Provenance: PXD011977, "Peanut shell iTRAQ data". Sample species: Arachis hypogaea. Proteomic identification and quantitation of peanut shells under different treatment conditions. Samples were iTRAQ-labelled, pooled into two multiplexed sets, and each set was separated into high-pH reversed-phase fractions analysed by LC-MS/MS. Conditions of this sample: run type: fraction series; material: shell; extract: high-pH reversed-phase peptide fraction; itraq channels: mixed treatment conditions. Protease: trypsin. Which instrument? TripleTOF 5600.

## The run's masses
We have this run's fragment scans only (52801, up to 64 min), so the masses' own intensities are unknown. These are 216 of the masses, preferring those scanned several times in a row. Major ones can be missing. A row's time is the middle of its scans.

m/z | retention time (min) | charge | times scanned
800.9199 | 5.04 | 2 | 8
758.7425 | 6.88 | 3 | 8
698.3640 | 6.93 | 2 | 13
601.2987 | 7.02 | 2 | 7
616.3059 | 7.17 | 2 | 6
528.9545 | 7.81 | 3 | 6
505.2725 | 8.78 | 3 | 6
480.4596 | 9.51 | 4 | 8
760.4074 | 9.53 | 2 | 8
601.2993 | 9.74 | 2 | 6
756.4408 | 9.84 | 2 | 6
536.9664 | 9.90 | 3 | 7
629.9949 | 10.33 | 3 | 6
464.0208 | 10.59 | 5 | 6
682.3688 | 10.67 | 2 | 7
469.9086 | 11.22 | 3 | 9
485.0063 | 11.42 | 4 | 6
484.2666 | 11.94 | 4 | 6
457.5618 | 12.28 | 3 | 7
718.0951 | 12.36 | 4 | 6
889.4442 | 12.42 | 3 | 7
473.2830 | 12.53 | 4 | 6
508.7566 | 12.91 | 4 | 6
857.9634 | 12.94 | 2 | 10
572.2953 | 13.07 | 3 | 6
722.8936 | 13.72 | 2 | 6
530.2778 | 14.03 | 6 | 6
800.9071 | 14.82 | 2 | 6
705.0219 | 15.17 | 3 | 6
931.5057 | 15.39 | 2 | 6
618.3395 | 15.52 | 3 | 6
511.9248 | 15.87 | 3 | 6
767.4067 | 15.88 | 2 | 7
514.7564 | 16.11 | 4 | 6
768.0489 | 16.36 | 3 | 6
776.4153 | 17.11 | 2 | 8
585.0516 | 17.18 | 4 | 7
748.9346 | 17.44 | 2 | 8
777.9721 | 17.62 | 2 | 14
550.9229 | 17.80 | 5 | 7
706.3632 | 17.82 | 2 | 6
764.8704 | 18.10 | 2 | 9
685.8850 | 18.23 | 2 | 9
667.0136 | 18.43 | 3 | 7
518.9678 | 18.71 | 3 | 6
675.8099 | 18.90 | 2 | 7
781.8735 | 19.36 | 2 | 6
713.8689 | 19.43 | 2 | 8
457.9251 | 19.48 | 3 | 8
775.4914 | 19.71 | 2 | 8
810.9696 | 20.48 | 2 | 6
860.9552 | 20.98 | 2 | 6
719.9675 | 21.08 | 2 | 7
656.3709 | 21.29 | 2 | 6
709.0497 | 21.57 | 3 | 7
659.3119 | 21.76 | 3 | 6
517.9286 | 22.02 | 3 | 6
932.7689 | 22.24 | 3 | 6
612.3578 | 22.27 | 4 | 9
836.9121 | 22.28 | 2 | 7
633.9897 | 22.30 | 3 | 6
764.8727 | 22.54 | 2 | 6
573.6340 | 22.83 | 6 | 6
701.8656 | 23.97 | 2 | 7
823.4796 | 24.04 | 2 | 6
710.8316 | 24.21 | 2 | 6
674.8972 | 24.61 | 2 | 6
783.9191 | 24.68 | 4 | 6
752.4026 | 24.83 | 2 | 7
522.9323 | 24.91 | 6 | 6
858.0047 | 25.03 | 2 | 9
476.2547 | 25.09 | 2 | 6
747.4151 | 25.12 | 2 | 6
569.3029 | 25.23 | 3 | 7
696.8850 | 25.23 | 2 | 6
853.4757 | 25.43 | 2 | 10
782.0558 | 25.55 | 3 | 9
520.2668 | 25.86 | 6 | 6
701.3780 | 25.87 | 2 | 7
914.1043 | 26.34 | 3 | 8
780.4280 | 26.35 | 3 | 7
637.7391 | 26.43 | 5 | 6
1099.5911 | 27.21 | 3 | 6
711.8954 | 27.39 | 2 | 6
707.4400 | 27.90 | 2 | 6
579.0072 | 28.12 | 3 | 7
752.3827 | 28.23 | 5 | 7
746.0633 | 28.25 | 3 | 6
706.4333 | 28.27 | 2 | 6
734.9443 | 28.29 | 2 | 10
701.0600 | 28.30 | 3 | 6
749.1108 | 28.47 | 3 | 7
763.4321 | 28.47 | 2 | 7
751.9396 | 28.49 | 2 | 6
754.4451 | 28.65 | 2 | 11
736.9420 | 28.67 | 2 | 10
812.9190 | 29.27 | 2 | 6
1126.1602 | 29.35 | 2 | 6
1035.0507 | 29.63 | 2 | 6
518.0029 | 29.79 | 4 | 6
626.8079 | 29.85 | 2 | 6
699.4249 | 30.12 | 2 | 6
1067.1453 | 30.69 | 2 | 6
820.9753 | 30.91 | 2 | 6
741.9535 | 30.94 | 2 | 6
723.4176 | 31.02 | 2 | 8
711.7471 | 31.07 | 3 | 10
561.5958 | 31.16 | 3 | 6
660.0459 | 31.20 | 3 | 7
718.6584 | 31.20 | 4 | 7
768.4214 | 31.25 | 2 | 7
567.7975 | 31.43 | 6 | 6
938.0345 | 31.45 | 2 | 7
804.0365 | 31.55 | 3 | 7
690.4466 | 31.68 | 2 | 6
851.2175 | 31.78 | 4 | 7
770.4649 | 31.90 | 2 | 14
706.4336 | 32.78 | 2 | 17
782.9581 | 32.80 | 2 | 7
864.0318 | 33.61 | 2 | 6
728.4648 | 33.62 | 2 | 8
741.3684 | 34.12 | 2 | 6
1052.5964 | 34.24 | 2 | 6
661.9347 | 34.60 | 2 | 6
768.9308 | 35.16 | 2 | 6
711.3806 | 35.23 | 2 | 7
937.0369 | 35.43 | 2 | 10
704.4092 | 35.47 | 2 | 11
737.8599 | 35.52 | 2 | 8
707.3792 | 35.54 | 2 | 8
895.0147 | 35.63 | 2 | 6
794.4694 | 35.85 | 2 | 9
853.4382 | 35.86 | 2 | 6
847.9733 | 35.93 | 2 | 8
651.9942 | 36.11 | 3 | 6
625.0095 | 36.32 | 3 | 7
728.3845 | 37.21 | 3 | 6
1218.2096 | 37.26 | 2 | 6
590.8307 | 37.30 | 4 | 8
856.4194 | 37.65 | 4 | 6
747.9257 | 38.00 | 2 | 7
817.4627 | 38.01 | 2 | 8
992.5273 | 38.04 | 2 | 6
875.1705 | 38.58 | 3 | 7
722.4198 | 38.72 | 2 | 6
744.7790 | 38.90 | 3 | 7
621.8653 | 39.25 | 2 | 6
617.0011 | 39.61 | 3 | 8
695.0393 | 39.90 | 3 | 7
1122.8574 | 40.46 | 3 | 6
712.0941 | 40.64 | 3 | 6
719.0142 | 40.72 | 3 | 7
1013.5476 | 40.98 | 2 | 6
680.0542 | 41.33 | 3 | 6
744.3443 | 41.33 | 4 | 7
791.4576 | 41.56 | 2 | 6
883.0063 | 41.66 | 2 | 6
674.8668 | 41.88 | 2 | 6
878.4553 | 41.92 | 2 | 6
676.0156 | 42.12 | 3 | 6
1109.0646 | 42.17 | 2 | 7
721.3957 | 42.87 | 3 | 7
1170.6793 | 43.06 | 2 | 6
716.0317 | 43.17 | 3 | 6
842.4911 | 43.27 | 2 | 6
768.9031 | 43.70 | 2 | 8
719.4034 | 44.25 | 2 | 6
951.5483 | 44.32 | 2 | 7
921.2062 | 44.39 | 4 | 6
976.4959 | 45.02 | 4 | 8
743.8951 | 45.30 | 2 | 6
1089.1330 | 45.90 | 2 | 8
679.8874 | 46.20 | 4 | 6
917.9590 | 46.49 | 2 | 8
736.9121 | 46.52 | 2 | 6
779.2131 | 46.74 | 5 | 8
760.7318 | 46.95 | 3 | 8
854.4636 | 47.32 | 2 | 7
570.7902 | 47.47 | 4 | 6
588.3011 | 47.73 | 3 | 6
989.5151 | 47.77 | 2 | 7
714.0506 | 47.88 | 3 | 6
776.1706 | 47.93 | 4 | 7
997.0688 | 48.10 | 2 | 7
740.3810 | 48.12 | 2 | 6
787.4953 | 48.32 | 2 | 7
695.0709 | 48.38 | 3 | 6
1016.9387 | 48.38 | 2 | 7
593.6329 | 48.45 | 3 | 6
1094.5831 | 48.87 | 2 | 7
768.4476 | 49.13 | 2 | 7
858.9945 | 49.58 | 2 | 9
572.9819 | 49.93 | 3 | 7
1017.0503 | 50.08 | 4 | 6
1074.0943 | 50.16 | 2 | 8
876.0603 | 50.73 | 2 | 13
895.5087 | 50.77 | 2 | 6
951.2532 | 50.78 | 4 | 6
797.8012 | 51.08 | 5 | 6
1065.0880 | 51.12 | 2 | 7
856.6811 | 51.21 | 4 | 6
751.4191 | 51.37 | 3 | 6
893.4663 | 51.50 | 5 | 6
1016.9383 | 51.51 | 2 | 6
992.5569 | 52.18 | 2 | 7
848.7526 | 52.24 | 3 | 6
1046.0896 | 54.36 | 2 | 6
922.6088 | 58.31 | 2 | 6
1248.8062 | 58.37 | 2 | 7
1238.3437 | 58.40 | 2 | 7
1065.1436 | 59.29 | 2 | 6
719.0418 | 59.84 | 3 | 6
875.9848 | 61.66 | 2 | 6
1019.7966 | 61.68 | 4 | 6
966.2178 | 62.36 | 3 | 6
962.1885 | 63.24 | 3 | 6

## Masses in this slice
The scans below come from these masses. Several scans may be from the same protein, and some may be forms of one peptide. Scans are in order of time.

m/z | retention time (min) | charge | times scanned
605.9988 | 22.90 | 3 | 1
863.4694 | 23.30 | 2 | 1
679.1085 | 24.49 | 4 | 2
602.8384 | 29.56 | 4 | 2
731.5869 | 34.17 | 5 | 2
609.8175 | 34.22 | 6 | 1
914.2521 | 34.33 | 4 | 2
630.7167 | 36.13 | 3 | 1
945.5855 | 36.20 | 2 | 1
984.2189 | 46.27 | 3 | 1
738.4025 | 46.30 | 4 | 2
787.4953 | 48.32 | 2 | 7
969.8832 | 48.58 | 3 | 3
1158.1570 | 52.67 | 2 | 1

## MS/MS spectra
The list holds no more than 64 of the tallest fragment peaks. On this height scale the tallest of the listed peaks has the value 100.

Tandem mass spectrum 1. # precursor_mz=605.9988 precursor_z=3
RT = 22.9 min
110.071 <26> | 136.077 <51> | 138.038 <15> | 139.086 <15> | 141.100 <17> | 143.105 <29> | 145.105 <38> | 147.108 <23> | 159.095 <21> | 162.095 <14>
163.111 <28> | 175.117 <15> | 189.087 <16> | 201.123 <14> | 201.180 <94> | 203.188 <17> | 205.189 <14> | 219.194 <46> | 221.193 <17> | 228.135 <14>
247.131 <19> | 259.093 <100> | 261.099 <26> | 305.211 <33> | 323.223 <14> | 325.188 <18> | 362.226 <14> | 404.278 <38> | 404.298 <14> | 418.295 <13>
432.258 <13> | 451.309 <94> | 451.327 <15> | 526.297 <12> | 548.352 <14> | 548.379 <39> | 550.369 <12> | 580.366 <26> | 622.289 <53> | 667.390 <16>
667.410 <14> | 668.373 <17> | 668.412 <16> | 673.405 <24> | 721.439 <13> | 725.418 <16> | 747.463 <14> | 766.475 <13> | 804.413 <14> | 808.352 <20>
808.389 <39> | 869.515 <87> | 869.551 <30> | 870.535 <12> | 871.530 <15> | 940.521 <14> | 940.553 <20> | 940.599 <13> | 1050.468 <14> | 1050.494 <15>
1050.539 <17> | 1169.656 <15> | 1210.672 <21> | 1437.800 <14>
Fragment annotation: {"y1 +K(itraq8)": 451.327, "y2 +E": 580.366, "y3 +S": 667.390, "y4 +V": 766.475, "b3 +(itraq8)-SDD": 622.289, "b4 +W": 808.389, "b6 +LE": 1050.494, "immonium W": 159.095}
Likeliest peptide: (itraq8)-SDDWLEVSEK(itraq8)
Estimated probability: 90%
From: Myb/SANT-like DNA-binding domain-containing protein (Ahy_B05g074916, A0A444Z031)

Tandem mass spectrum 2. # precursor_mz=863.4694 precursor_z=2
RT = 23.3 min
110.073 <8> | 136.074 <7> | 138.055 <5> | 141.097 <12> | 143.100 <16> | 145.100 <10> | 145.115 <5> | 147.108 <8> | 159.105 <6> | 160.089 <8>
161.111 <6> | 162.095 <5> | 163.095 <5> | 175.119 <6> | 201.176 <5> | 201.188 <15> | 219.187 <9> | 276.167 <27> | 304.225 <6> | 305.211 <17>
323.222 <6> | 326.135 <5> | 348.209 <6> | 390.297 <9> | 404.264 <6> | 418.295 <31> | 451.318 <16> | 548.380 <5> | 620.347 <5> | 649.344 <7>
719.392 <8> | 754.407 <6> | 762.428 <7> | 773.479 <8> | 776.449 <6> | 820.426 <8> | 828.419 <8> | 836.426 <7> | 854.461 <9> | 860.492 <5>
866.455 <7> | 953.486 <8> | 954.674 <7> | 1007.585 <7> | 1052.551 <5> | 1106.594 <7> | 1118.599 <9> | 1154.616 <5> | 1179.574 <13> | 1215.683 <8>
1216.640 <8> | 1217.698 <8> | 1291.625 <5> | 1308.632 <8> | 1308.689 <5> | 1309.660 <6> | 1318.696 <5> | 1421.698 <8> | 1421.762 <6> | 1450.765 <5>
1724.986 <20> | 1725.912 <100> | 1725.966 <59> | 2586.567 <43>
Fragment annotation: {"y1 +R": 175.119, "y2 +T": 276.167, "y9": 953.486, "y10 +V": 1052.551, "y12 +QQ": 1308.632, "b1 +(itraq8)-I": 418.295, "b4 +QQV": 773.479, "b6 +SF": 1007.585, "b11": 1450.765, "y12-NH3": 1291.625, "b9-NH3": 1217.698, "a1": 390.297, "parent-H2O^2+": 854.461, "tag ion": 305.211}
Likeliest peptide: (itraq8)-IQQVSFAVGTDTR
Estimated probability: 99%
From: UDP-glucose 6-dehydrogenase (Ahy_A04g017558, A0A445DBF2)

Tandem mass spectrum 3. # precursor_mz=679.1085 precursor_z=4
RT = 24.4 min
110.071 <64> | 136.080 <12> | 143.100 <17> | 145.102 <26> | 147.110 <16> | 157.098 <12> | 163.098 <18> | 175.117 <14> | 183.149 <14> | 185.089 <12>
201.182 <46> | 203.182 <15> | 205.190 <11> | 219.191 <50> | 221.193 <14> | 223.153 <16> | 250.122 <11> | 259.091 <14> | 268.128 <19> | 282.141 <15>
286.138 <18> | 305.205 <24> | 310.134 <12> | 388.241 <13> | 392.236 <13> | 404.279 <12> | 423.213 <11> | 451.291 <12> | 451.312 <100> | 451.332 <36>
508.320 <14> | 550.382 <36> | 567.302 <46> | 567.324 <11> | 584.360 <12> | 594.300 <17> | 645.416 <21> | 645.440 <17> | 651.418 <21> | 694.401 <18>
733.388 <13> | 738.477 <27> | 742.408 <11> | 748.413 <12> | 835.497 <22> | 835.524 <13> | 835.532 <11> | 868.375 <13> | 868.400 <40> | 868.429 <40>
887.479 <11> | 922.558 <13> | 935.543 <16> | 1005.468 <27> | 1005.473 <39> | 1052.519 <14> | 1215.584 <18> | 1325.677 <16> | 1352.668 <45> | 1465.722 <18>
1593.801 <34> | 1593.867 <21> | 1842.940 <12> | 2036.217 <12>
Fragment annotation: {"y1 +K(itraq8)": 451.312, "y2 +V": 550.382, "y4 +ST": 738.477, "y5 +P": 835.524, "y6 +S": 922.558, "b2 +(itraq8)-FD": 567.302, "b4 +WD": 868.400, "b5 +H": 1005.473, "b8 +PIH": 1352.668, "b9^2+ +L": 733.388, "b10 +Q": 1593.801, "internal PTS-H2O": 268.128, "internal PTS": 286.138, "immonium H": 110.071}
Likeliest peptide: (itraq8)-FDWDHPIHLQPTSPSTVK(itraq8)
Estimated probability: 99%
From: UDP-glucose 6-dehydrogenase (Ahy_A04g017558, A0A445DBF2)

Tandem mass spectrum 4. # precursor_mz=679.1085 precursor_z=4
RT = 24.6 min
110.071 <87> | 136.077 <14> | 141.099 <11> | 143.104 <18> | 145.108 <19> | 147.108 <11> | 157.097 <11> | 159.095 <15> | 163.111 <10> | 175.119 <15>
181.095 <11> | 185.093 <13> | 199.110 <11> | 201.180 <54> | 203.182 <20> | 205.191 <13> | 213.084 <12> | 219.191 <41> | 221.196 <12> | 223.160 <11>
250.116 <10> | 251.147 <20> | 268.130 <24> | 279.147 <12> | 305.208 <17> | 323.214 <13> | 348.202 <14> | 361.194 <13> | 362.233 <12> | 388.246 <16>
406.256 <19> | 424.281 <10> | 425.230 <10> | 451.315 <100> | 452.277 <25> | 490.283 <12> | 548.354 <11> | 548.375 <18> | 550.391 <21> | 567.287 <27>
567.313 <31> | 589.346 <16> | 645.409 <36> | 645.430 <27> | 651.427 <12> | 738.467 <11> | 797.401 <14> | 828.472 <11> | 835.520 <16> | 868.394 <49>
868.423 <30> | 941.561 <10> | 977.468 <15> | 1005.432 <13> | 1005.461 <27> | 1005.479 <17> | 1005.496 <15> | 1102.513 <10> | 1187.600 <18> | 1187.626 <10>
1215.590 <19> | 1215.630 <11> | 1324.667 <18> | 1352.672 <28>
The same precursor as scan 3 and at about the same time. Recurring here: that scan's b2, b5, b8, y1, y2, y4 and y5.
Fragment annotation: {"y1 +K(itraq8)": 451.315, "y2 +V": 550.391, "y3 +T": 651.427, "y4 +S": 738.467, "y5 +P": 835.520, "b1 +(itraq8)-F": 452.277, "b2 +D": 567.313, "b4 +WD": 868.423, "b5 +H": 1005.479, "b6 +P": 1102.513, "b7 +I": 1215.590, "b8 +H": 1352.672, "b10^2+ +LQ": 797.401, "a1": 424.281, "a8": 1324.667, "internal HPI": 348.202, "internal PIHLQ": 589.346, "immonium H": 110.071}
Likeliest peptide: (itraq8)-FDWDHPIHLQPTSPSTVK(itraq8)
Estimated probability: 99%
From: UDP-glucose 6-dehydrogenase (Ahy_A04g017558, A0A445DBF2)

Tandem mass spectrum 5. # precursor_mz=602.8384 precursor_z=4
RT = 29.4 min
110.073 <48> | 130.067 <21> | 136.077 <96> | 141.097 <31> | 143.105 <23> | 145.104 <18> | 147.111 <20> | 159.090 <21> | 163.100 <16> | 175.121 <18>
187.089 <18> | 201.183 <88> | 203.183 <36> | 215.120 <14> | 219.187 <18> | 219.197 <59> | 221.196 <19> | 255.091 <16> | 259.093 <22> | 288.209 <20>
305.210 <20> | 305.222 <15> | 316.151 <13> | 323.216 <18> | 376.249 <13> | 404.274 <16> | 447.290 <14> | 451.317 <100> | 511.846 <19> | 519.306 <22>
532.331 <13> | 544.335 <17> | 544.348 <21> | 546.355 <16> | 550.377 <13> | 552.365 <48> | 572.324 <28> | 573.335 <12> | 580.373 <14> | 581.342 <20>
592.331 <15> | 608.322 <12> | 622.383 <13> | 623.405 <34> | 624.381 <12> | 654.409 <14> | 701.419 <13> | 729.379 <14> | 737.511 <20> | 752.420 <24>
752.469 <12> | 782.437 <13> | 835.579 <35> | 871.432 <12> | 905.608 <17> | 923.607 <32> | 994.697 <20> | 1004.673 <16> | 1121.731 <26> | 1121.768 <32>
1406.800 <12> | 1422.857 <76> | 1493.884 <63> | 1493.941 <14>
Fragment annotation: {"y1 +K(itraq8)": 451.317, "y2 +T": 552.365, "y3 +A": 623.405, "b1 +(itraq8)-K(itraq8)": 737.511, "b3 +VS": 923.607, "b4^2+ +V": 511.846, "b5 +V": 1121.768, "b6^2+ +W": 654.409, "b7 +D": 1422.857, "b8 +A": 1493.884, "b3-H2O": 905.608, "b4-H2O": 1004.673, "immonium Y": 136.077, "immonium W": 159.090, "tag ion": 305.210}
Likeliest peptide: (itraq8)-K(itraq8)VSVVWDAYEATK(itraq8)
Estimated probability: 99%
From: UDP-glucose 6-dehydrogenase (Ahy_A04g017558, A0A445DBF2)

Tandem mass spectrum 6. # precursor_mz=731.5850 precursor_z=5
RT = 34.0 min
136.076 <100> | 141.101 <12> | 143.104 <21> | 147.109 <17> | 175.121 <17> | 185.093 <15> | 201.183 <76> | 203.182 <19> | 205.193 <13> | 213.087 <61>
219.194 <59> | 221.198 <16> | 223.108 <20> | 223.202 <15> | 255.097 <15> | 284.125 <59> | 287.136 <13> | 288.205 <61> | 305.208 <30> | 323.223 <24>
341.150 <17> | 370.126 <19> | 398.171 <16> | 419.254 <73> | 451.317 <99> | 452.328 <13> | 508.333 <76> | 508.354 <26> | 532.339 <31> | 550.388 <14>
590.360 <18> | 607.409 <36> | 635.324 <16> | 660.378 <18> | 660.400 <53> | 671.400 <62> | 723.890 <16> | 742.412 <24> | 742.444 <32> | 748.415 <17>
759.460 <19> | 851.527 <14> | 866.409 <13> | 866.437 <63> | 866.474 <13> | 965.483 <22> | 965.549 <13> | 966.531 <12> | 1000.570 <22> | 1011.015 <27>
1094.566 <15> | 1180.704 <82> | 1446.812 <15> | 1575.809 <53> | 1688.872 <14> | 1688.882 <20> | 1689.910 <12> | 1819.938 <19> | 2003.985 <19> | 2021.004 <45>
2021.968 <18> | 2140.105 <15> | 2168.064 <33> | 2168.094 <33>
Fragment annotation: {"y1 +K(itraq8)": 451.317, "y2 +V": 550.388, "y3 +G": 607.409, "y5 +PF": 851.527, "b3 +(itraq8)-ENS": 635.324, "b4 +L": 748.415, "b5 +K(itraq8)": 1180.704, "immonium Y": 136.076}
Likeliest peptide: (itraq8)-ENSLK(itraq8)PQDYEGGTFTVSNLGGPFGVK(itraq8)
Estimated probability: 90%
From: Acetyltransferase component of pyruvate dehydrogenase complex (Ahy_B09g095838, A0A444XGN0)

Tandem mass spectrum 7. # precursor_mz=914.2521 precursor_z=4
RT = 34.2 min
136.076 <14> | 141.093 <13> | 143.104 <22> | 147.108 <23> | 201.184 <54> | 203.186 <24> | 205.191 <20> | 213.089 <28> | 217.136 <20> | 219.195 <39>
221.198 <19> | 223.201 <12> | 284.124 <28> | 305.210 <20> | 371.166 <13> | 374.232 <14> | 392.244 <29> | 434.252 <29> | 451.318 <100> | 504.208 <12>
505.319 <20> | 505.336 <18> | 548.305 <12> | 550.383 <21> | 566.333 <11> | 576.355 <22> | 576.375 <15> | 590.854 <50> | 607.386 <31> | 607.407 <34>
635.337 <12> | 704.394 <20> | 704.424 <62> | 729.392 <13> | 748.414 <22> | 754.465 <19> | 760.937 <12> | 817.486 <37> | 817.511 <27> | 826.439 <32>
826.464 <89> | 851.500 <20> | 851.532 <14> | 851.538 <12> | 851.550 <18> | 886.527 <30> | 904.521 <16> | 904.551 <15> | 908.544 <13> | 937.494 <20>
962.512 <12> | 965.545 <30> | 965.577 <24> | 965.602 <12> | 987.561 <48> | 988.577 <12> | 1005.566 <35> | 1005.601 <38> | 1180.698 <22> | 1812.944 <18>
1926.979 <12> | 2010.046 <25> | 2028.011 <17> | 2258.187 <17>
The same neutral mass as scan 6, in a different charge state and at about the same time. The peaks in common include that scan's b3, b4, b5, y1, y2, y3 and y5.
Fragment annotation: {"y1 +K(itraq8)": 451.318, "y2 +V": 550.383, "y3 +G": 607.407, "y4 +F": 754.465, "y5 +P": 851.532, "y6 +G": 908.544, "y7 +G": 965.577, "b1 +(itraq8)-E": 434.252, "b2 +N": 548.305, "b3 +S": 635.337, "b4 +L": 748.414, "b5 +K(itraq8)": 1180.698, "b5^2+": 590.854, "b8^2+ +PQD": 760.937, "b10 +YE": 1812.944, "b12 +GG": 1926.979, "b13 +T": 2028.011, "b13-H2O": 2010.046, "b15-H2O": 2258.187, "internal PQDY": 504.208, "immonium Y": 136.076, "tag ion": 305.210}
Likeliest peptide: (itraq8)-ENSLK(itraq8)PQDYEGGTFTVSNLGGPFGVK(itraq8)
Estimated probability: 99%
From: Acetyltransferase component of pyruvate dehydrogenase complex (Ahy_B09g095838, A0A444XGN0)

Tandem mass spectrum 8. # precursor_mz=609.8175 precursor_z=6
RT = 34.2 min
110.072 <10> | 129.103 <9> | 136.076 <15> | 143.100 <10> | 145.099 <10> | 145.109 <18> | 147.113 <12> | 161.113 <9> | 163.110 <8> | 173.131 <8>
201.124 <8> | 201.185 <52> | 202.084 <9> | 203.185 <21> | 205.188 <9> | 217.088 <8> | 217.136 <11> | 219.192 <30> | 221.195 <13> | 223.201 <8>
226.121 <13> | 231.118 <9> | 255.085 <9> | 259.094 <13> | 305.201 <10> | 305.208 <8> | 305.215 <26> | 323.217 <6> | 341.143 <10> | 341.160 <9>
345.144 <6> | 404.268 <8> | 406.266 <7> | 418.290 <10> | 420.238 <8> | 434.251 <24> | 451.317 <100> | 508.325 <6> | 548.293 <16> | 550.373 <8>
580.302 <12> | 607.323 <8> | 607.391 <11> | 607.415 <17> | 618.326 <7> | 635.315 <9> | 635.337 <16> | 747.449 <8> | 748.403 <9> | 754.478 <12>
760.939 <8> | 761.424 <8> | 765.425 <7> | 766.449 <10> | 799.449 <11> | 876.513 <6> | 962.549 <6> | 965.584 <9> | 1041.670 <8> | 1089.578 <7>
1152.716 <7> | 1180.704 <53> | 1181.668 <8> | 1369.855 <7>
The same neutral mass as scan 6, at another charge and at about the same time. The peaks in common include that scan's b3, b4, b5, y1 and y3.
Fragment annotation: {"y1 +K(itraq8)": 451.317, "y3 +GV": 607.415, "y4 +F": 754.478, "y7 +GGP": 965.584, "b1 +(itraq8)-E": 434.251, "b2 +N": 548.293, "b3 +S": 635.337, "b4 +L": 748.403, "b5 +K(itraq8)": 1180.704, "b8^2+ +PQD": 760.939, "a1": 406.266, "a5": 1152.716, "internal PQD": 341.143, "immonium Y": 136.076, "tag ion": 305.215}
Likeliest peptide: (itraq8)-ENSLK(itraq8)PQDYEGGTFTVSNLGGPFGVK(itraq8)
Estimated probability: 90%
From: Acetyltransferase component of pyruvate dehydrogenase complex (Ahy_B09g095838, A0A444XGN0)

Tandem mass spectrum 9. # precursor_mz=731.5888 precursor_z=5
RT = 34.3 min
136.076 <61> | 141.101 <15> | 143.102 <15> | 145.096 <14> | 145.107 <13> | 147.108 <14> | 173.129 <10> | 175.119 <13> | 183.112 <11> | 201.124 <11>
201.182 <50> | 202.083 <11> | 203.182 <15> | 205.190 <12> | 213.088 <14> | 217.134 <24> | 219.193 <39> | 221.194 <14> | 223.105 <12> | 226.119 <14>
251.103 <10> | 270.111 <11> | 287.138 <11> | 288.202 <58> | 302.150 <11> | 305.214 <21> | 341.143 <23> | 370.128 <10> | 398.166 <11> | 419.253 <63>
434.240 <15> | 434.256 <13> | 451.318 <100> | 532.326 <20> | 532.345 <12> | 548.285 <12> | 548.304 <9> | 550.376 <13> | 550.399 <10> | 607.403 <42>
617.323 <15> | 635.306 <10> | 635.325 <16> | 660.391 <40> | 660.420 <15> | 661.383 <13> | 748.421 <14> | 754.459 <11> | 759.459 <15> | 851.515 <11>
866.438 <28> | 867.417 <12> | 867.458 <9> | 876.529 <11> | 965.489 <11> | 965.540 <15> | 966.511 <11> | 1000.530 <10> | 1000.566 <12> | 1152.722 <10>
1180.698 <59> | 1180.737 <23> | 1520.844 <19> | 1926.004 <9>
The same precursor as scan 6 and at about the same time. Shared peaks include that scan's b3, b4, b5, y1, y2, y3 and y5.
Fragment annotation: {"y1 +K(itraq8)": 451.318, "y2 +V": 550.376, "y3 +G": 607.403, "y4 +F": 754.459, "y5 +P": 851.515, "b1 +(itraq8)-E": 434.256, "b2 +N": 548.304, "b3 +S": 635.325, "b4 +L": 748.421, "b5 +K(itraq8)": 1180.698, "b8 +PQD": 1520.844, "b3-H2O": 617.323, "internal GPF": 302.150, "internal PQD": 341.143, "immonium Y": 136.076}
Likeliest peptide: (itraq8)-ENSLK(itraq8)PQDYEGGTFTVSNLGGPFGVK(itraq8)
Estimated probability: 90%
From: Acetyltransferase component of pyruvate dehydrogenase complex (Ahy_B09g095838, A0A444XGN0)

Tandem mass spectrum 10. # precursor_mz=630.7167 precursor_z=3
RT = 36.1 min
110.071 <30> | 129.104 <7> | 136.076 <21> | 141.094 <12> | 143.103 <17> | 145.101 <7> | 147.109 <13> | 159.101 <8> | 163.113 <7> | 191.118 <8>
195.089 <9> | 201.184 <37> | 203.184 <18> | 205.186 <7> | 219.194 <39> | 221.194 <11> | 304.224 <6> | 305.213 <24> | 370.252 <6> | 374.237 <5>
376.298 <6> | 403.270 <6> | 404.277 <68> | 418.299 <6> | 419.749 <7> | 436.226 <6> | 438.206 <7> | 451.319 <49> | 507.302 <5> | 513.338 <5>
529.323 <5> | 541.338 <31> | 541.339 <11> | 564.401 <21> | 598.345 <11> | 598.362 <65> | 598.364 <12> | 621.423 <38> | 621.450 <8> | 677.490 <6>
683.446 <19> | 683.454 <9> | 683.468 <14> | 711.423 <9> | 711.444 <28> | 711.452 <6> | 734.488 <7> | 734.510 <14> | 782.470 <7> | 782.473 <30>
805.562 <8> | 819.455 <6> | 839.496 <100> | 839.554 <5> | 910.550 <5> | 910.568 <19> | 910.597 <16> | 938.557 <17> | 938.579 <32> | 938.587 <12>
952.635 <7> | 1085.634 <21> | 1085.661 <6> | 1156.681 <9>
Fragment annotation: {"y1 +K(itraq8)": 451.319, "y2 +L": 564.401, "y3 +G": 621.423, "y4 +L": 734.510, "y5^2+ +A": 403.270, "b1 +(itraq8)-V": 404.277, "b2 +H": 541.339, "b3 +G": 598.362, "b4 +L": 711.444, "b5 +A": 782.473, "b6 +G": 839.496, "b7 +V": 938.579, "b8 +F": 1085.634, "b9 +A": 1156.681, "b12-H2O^2+": 711.423, "a2": 513.338, "a4": 683.446, "internal HG": 195.089, "immonium H": 110.071, "tag ion": 305.213}
Likeliest peptide: (itraq8)-VHGLAGVFALGLK(itraq8)
Estimated probability: 99%
From: Glycine cleavage system P protein (Ahy_B06g085827, A0A444YVR3)

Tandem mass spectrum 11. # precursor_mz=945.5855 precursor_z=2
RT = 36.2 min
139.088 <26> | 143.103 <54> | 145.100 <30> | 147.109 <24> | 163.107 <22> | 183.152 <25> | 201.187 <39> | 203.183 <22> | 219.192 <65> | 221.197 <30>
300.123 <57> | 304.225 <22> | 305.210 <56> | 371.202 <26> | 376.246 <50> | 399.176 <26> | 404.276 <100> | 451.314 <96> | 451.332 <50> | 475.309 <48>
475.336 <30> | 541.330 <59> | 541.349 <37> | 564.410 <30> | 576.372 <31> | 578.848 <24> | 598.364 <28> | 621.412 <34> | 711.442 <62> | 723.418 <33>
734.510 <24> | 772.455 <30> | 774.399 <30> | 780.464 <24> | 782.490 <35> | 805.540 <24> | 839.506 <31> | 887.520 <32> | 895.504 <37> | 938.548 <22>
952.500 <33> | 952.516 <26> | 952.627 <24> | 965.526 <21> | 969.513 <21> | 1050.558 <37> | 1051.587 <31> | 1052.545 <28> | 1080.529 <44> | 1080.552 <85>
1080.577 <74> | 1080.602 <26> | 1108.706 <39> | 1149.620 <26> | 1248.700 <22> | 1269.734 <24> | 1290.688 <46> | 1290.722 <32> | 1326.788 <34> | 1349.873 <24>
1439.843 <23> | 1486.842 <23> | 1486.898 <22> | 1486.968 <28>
Same neutral mass as scan 10, in a different charge state and at about the same time. The peaks in common include that scan's b3, b4, b5, b6, y1, y2, y3 and y4.
Fragment annotation: {"y1 +K(itraq8)": 451.314, "y2 +L": 564.410, "y3 +G": 621.412, "y4 +L": 734.510, "y5 +A": 805.540, "y6 +F": 952.627, "y8 +GV": 1108.706, "y12": 1486.898, "b1 +(itraq8)-V": 404.276, "b2 +H": 541.349, "b3 +G": 598.364, "b4 +L": 711.442, "b5 +A": 782.490, "b6 +G": 839.506, "b9^2+ +VFA": 578.848, "b11 +LG": 1326.788, "b12 +L": 1439.843}
Likeliest peptide: (itraq8)-VHGLAGVFALGLK(itraq8)
Estimated probability: 99%
From: Glycine cleavage system P protein (Ahy_B06g085827, A0A444YVR3)

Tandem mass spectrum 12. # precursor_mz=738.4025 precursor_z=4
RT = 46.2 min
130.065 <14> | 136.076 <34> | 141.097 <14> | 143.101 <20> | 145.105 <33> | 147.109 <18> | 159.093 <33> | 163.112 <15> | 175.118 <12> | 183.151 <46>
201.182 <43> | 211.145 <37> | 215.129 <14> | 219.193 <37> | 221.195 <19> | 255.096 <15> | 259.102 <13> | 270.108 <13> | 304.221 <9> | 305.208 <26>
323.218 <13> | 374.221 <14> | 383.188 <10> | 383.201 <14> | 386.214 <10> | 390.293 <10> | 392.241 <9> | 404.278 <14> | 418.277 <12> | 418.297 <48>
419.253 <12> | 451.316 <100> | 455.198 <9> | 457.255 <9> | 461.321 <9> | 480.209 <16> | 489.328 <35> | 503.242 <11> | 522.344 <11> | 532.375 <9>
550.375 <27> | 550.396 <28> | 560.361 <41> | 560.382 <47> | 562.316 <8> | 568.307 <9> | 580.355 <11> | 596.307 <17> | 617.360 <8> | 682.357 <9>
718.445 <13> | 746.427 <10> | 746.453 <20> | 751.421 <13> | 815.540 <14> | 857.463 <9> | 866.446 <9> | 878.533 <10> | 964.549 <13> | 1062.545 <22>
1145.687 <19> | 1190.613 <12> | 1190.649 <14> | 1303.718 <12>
Fragment annotation: {"y1 +K(itraq8)": 451.316, "y2 +V": 550.396, "y5 +DNV": 878.533, "y8 +PGL": 1145.687, "b1 +(itraq8)-I": 418.297, "b2 +A": 489.328, "b3 +A": 560.361, "b4 +W": 746.453, "b7 +NSD": 1062.545, "b8 +Q": 1190.613, "b9 +L": 1303.718, "a3": 532.375, "internal PGLDNV": 596.307, "immonium Y": 136.076, "immonium W": 159.093}
Likeliest peptide: (itraq8)-IAAWNSDQLPIYEPGLDNVVK(itraq8)
Estimated probability: 99%
From: a variant or close relative of UDP-glucose 6-dehydrogenase (Ahy_A04g017558, A0A445DBF2)

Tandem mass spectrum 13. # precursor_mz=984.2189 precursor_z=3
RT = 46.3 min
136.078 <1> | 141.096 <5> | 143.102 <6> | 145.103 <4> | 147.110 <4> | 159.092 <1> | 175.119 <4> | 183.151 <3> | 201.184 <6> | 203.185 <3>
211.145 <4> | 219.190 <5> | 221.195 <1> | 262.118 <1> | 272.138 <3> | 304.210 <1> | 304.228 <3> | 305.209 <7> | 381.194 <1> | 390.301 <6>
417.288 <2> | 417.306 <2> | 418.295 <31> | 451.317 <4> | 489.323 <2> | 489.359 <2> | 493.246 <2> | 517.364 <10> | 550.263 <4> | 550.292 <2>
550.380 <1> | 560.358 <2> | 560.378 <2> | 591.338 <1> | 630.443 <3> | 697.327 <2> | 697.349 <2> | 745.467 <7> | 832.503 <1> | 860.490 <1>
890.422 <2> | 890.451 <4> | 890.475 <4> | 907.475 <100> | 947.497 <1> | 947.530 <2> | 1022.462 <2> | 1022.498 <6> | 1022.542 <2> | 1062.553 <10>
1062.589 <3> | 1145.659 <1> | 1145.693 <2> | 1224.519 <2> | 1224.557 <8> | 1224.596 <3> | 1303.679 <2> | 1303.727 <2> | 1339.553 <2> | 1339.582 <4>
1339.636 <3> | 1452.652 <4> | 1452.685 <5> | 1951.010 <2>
Same neutral mass as scan 12, at another charge and at about the same time. Shared peaks include that scan's b1, b7, y1 and y8.
Fragment annotation: {"y1 +K(itraq8)": 451.317, "y2 +V": 550.380, "y8": 1145.693, "b1 +(itraq8)-I": 418.295, "b3 +AA": 560.378, "b5 +WN": 860.490, "b6 +S": 947.530, "b7 +D": 1062.553, "b9 +QL": 1303.679, "a1": 390.301, "immonium Y": 136.078, "immonium W": 159.092, "tag ion": 305.209}
Likeliest peptide: (itraq8)-IAAWNSDQLPIYEPGLDNVVK(itraq8)
Estimated probability: 90%
From: a variant or close relative of UDP-glucose 6-dehydrogenase (Ahy_A04g017558, A0A445DBF2)
Further peaks fit a co-eluting peptide: (itraq8)-IVLDSDDPLFGGFNR (2+), giving y1 175.119, b2 517.364, b3 630.443, b5 832.503, y8 907.475, y9 1022.498, y11 1224.557, y12 1339.582

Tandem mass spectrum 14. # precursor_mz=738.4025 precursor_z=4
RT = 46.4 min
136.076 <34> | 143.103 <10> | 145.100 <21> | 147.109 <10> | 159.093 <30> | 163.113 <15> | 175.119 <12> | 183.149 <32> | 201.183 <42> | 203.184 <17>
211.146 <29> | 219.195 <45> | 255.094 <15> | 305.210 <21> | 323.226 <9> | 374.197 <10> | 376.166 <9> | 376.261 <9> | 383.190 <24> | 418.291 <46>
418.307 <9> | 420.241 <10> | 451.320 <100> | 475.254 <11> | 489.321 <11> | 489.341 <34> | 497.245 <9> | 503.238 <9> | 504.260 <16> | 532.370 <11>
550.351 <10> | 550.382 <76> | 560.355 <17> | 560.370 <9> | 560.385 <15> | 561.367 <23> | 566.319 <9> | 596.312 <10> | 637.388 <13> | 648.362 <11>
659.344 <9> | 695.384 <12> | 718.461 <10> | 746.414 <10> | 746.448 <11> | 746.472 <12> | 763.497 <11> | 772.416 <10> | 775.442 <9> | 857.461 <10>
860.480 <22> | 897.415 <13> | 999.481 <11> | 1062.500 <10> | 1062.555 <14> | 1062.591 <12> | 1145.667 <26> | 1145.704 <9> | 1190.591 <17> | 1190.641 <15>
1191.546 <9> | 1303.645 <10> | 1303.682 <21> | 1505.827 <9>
Same precursor as scan 12 and at about the same time. Recurring here: scan 12's b2, b3, b4, b7, b8, y1, y2 and y8.
Fragment annotation: {"y1 +K(itraq8)": 451.320, "y2 +V": 550.382, "y4 +NV": 763.497, "y8": 1145.667, "b1 +(itraq8)-I": 418.291, "b2 +A": 489.341, "b3 +A": 560.370, "b4 +W": 746.448, "b5 +N": 860.480, "b7 +SD": 1062.555, "b8 +Q": 1190.591, "b9 +L": 1303.682, "y4-NH3": 746.472, "a3": 532.370, "internal PGLD": 383.190, "immonium Y": 136.076, "immonium W": 159.093, "tag ion": 305.210}
Likeliest peptide: (itraq8)-IAAWNSDQLPIYEPGLDNVVK(itraq8)
Estimated probability: 99%
From: a variant or close relative of UDP-glucose 6-dehydrogenase (Ahy_A04g017558, A0A445DBF2)

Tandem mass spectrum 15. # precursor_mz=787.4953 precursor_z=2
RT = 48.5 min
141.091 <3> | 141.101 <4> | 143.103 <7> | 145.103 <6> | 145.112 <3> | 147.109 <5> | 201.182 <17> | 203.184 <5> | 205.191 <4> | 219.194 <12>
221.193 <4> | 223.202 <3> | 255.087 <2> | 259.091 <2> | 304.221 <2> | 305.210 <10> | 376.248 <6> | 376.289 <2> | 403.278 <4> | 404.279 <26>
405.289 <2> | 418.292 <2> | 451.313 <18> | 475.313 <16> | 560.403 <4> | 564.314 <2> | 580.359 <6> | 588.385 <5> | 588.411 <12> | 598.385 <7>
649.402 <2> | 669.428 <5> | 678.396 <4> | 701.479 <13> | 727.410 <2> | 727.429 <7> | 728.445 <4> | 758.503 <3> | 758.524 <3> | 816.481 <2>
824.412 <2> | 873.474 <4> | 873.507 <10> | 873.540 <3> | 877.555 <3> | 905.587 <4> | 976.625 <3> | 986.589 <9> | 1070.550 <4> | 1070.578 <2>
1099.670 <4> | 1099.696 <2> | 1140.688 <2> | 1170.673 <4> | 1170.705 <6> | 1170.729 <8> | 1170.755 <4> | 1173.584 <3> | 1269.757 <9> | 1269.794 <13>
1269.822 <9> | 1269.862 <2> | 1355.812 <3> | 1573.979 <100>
Fragment annotation: {"y1 +K(itraq8)": 451.313, "y2 +F": 598.385, "y3 +A": 669.428, "y4 +F": 816.481, "y5 +G": 873.507, "y6 +L": 986.589, "y7 +I": 1099.670, "y8 +A": 1170.729, "b1 +(itraq8)-V": 404.279, "b2 +A": 475.313, "b3 +I": 588.411, "b4 +L": 701.479, "b5 +G": 758.503, "b6 +F": 905.587, "b7 +A": 976.625, "a1": 376.289, "a3": 560.403, "parent": 1573.979, "tag ion": 305.210}
Likeliest peptide: (itraq8)-VAILGFAFK(itraq8)
Estimated probability: 99%
From: UDP-glucose 6-dehydrogenase (Ahy_A04g017558, A0A445DBF2)

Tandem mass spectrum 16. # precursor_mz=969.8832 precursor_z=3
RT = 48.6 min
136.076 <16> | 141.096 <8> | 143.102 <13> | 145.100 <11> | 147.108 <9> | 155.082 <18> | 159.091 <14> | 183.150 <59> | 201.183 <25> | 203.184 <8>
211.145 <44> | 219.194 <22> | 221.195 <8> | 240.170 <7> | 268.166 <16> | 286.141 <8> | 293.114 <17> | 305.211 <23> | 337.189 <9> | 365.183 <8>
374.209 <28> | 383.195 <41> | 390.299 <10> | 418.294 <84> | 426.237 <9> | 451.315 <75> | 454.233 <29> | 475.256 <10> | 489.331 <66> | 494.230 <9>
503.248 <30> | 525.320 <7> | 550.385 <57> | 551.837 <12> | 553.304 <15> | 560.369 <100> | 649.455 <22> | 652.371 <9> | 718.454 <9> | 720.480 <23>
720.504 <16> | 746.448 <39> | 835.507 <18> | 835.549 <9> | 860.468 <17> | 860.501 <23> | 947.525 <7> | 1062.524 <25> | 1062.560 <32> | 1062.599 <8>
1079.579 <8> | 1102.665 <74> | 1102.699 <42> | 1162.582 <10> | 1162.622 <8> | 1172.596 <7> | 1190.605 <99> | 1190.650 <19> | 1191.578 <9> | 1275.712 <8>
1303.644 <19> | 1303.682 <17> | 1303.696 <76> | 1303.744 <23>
Fragment annotation: {"y1 +K(itraq8)": 451.315, "y2 +V": 550.385, "y3 +V": 649.455, "y4 +A": 720.504, "y5 +D": 835.507, "y8 +PGL": 1102.665, "y8^2+": 551.837, "b1 +(itraq8)-I": 418.294, "b2 +A": 489.331, "b3 +A": 560.369, "b4 +W": 746.448, "b5 +N": 860.501, "b6 +S": 947.525, "b7 +D": 1062.560, "b8 +Q": 1190.605, "b9 +L": 1303.696, "b8-H2O": 1172.596, "a1": 390.299, "a4": 718.454, "internal PG": 155.082, "internal LP-CO": 183.150, "internal LP": 211.145, "internal PGL": 268.166, "internal GLD": 286.141, "internal YE": 293.114, "internal PIY": 374.209, "internal PIYE": 503.248, "immonium Y": 136.076, "immonium W": 159.091, "tag ion": 305.211}
Likeliest peptide: (itraq8)-IAAWNSDQLPIYEPGLDAVVK(itraq8)
Estimated probability: 99%
From: UDP-glucose 6-dehydrogenase (Ahy_A04g017558, A0A445DBF2)

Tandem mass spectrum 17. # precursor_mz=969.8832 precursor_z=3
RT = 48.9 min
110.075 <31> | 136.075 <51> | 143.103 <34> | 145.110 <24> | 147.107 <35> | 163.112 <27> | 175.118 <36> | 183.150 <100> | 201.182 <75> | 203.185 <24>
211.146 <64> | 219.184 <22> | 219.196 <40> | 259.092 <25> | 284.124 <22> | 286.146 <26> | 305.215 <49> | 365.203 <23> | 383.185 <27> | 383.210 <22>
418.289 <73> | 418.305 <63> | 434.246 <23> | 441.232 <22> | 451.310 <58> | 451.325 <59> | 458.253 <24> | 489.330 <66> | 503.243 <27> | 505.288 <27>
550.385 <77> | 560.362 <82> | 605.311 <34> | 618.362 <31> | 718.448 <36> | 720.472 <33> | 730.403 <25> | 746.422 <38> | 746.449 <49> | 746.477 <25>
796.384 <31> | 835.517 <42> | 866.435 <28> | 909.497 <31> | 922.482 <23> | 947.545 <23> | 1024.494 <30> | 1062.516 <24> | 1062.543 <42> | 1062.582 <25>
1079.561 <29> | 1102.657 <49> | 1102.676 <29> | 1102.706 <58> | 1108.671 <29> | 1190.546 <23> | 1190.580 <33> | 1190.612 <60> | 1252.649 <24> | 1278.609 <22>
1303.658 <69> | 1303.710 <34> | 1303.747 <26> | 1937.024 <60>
The same precursor as scan 16 and at about the same time. The peaks in common include scan 16's b4, b7, b8, b9, y1, y2, y5 and y8.
Fragment annotation: {"y1 +K(itraq8)": 451.325, "y2 +V": 550.385, "y5 +DAV": 835.517, "y8 +PGL": 1102.676, "b1 +(itraq8)-I": 418.289, "b2 +A": 489.330, "b3 +A": 560.362, "b4 +W": 746.449, "b7 +NSD": 1062.543, "b8 +Q": 1190.612, "b9 +L": 1303.710, "internal EPG": 284.124, "immonium Y": 136.075}
Likeliest peptide: (itraq8)-IAAWNSDQLPIYEPGLDAVVK(itraq8)
Estimated probability: 99%
From: UDP-glucose 6-dehydrogenase (Ahy_A04g017558, A0A445DBF2)

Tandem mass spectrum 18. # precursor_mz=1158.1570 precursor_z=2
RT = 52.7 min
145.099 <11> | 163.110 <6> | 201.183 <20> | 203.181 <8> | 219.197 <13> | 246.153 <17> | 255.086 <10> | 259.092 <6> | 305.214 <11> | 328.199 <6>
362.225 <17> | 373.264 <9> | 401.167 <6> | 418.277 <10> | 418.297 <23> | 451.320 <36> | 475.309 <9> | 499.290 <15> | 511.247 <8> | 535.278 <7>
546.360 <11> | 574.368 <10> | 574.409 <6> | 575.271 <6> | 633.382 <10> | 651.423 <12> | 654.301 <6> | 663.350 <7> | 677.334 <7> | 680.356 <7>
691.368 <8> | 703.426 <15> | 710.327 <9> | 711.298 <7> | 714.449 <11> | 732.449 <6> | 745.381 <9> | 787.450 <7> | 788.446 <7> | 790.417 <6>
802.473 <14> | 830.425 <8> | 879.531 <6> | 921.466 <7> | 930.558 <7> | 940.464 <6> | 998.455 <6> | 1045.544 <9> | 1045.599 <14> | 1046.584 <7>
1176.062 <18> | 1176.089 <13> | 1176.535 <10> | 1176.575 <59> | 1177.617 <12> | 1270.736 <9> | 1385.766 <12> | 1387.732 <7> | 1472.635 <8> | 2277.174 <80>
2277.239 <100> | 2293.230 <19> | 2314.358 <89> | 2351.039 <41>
Fragment annotation: {"y1 +K(itraq8)": 451.320, "y3 +TV": 651.423, "y8": 1270.736, "y9 +D": 1385.766, "b1 +(itraq8)-L": 418.297, "b2 +G": 475.309, "b4 +VE": 703.426, "b6 +VQ": 930.558, "b7 +D": 1045.599, "tag ion": 305.214}
Likeliest peptide: (itraq8)-LGVEVQDLPFFDTVK(itraq8)
Estimated probability: 90%
From: Glycine cleavage system P protein (Ahy_B06g085827, A0A444YVR3)

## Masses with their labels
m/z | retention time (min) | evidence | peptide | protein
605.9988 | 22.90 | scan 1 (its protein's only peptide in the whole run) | (itraq8)-SDDWLEVSEK(itraq8) | Myb/SANT-like DNA-binding domain-containing protein (A0A444Z031) (rests on one peptide)
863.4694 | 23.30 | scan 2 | (itraq8)-IQQVSFAVGTDTR | UDP-glucose 6-dehydrogenase (A0A445DBF2)
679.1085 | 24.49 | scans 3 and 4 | (itraq8)-FDWDHPIHLQPTSPSTVK(itraq8) | UDP-glucose 6-dehydrogenase (A0A445DBF2)
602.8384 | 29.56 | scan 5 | (itraq8)-K(itraq8)VSVVWDAYEATK(itraq8) | UDP-glucose 6-dehydrogenase (A0A445DBF2)
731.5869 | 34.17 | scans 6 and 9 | (itraq8)-ENSLK(itraq8)PQDYEGGTFTVSNLGGPFGVK(itraq8) | Acetyltransferase component of pyruvate dehydrogenase complex (A0A444XGN0)
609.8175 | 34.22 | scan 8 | (itraq8)-ENSLK(itraq8)PQDYEGGTFTVSNLGGPFGVK(itraq8) | Acetyltransferase component of pyruvate dehydrogenase complex (A0A444XGN0)
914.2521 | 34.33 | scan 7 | (itraq8)-ENSLK(itraq8)PQDYEGGTFTVSNLGGPFGVK(itraq8) | Acetyltransferase component of pyruvate dehydrogenase complex (A0A444XGN0)
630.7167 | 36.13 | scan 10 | (itraq8)-VHGLAGVFALGLK(itraq8) | Glycine cleavage system P protein (A0A444YVR3)
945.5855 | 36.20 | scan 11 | (itraq8)-VHGLAGVFALGLK(itraq8) | Glycine cleavage system P protein (A0A444YVR3)
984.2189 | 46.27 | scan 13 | (itraq8)-IAAWNSDQLPIYEPGLDNVVK(itraq8) | a variant or close relative of UDP-glucose 6-dehydrogenase (A0A445DBF2)
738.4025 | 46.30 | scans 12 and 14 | (itraq8)-IAAWNSDQLPIYEPGLDNVVK(itraq8) | a variant or close relative of UDP-glucose 6-dehydrogenase (A0A445DBF2)
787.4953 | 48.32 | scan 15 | (itraq8)-VAILGFAFK(itraq8) | UDP-glucose 6-dehydrogenase (A0A445DBF2)
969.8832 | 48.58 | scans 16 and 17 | (itraq8)-IAAWNSDQLPIYEPGLDAVVK(itraq8) | UDP-glucose 6-dehydrogenase (A0A445DBF2)
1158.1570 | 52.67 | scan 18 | (itraq8)-LGVEVQDLPFFDTVK(itraq8) | Glycine cleavage system P protein (A0A444YVR3)

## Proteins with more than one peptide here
- Scans 2, 3, 4, 5, 12, 13, 14, 15, 16 and 17: 6 peptides of UDP-glucose 6-dehydrogenase (Ahy_A04g017558, A0A445DBF2) or of its close relatives.
- Scans 10, 11 and 18: 2 peptides of Glycine cleavage system P protein (Ahy_B06g085827, A0A444YVR3). These scans cover residues 434-446 and 448-462 of its 1041 residues.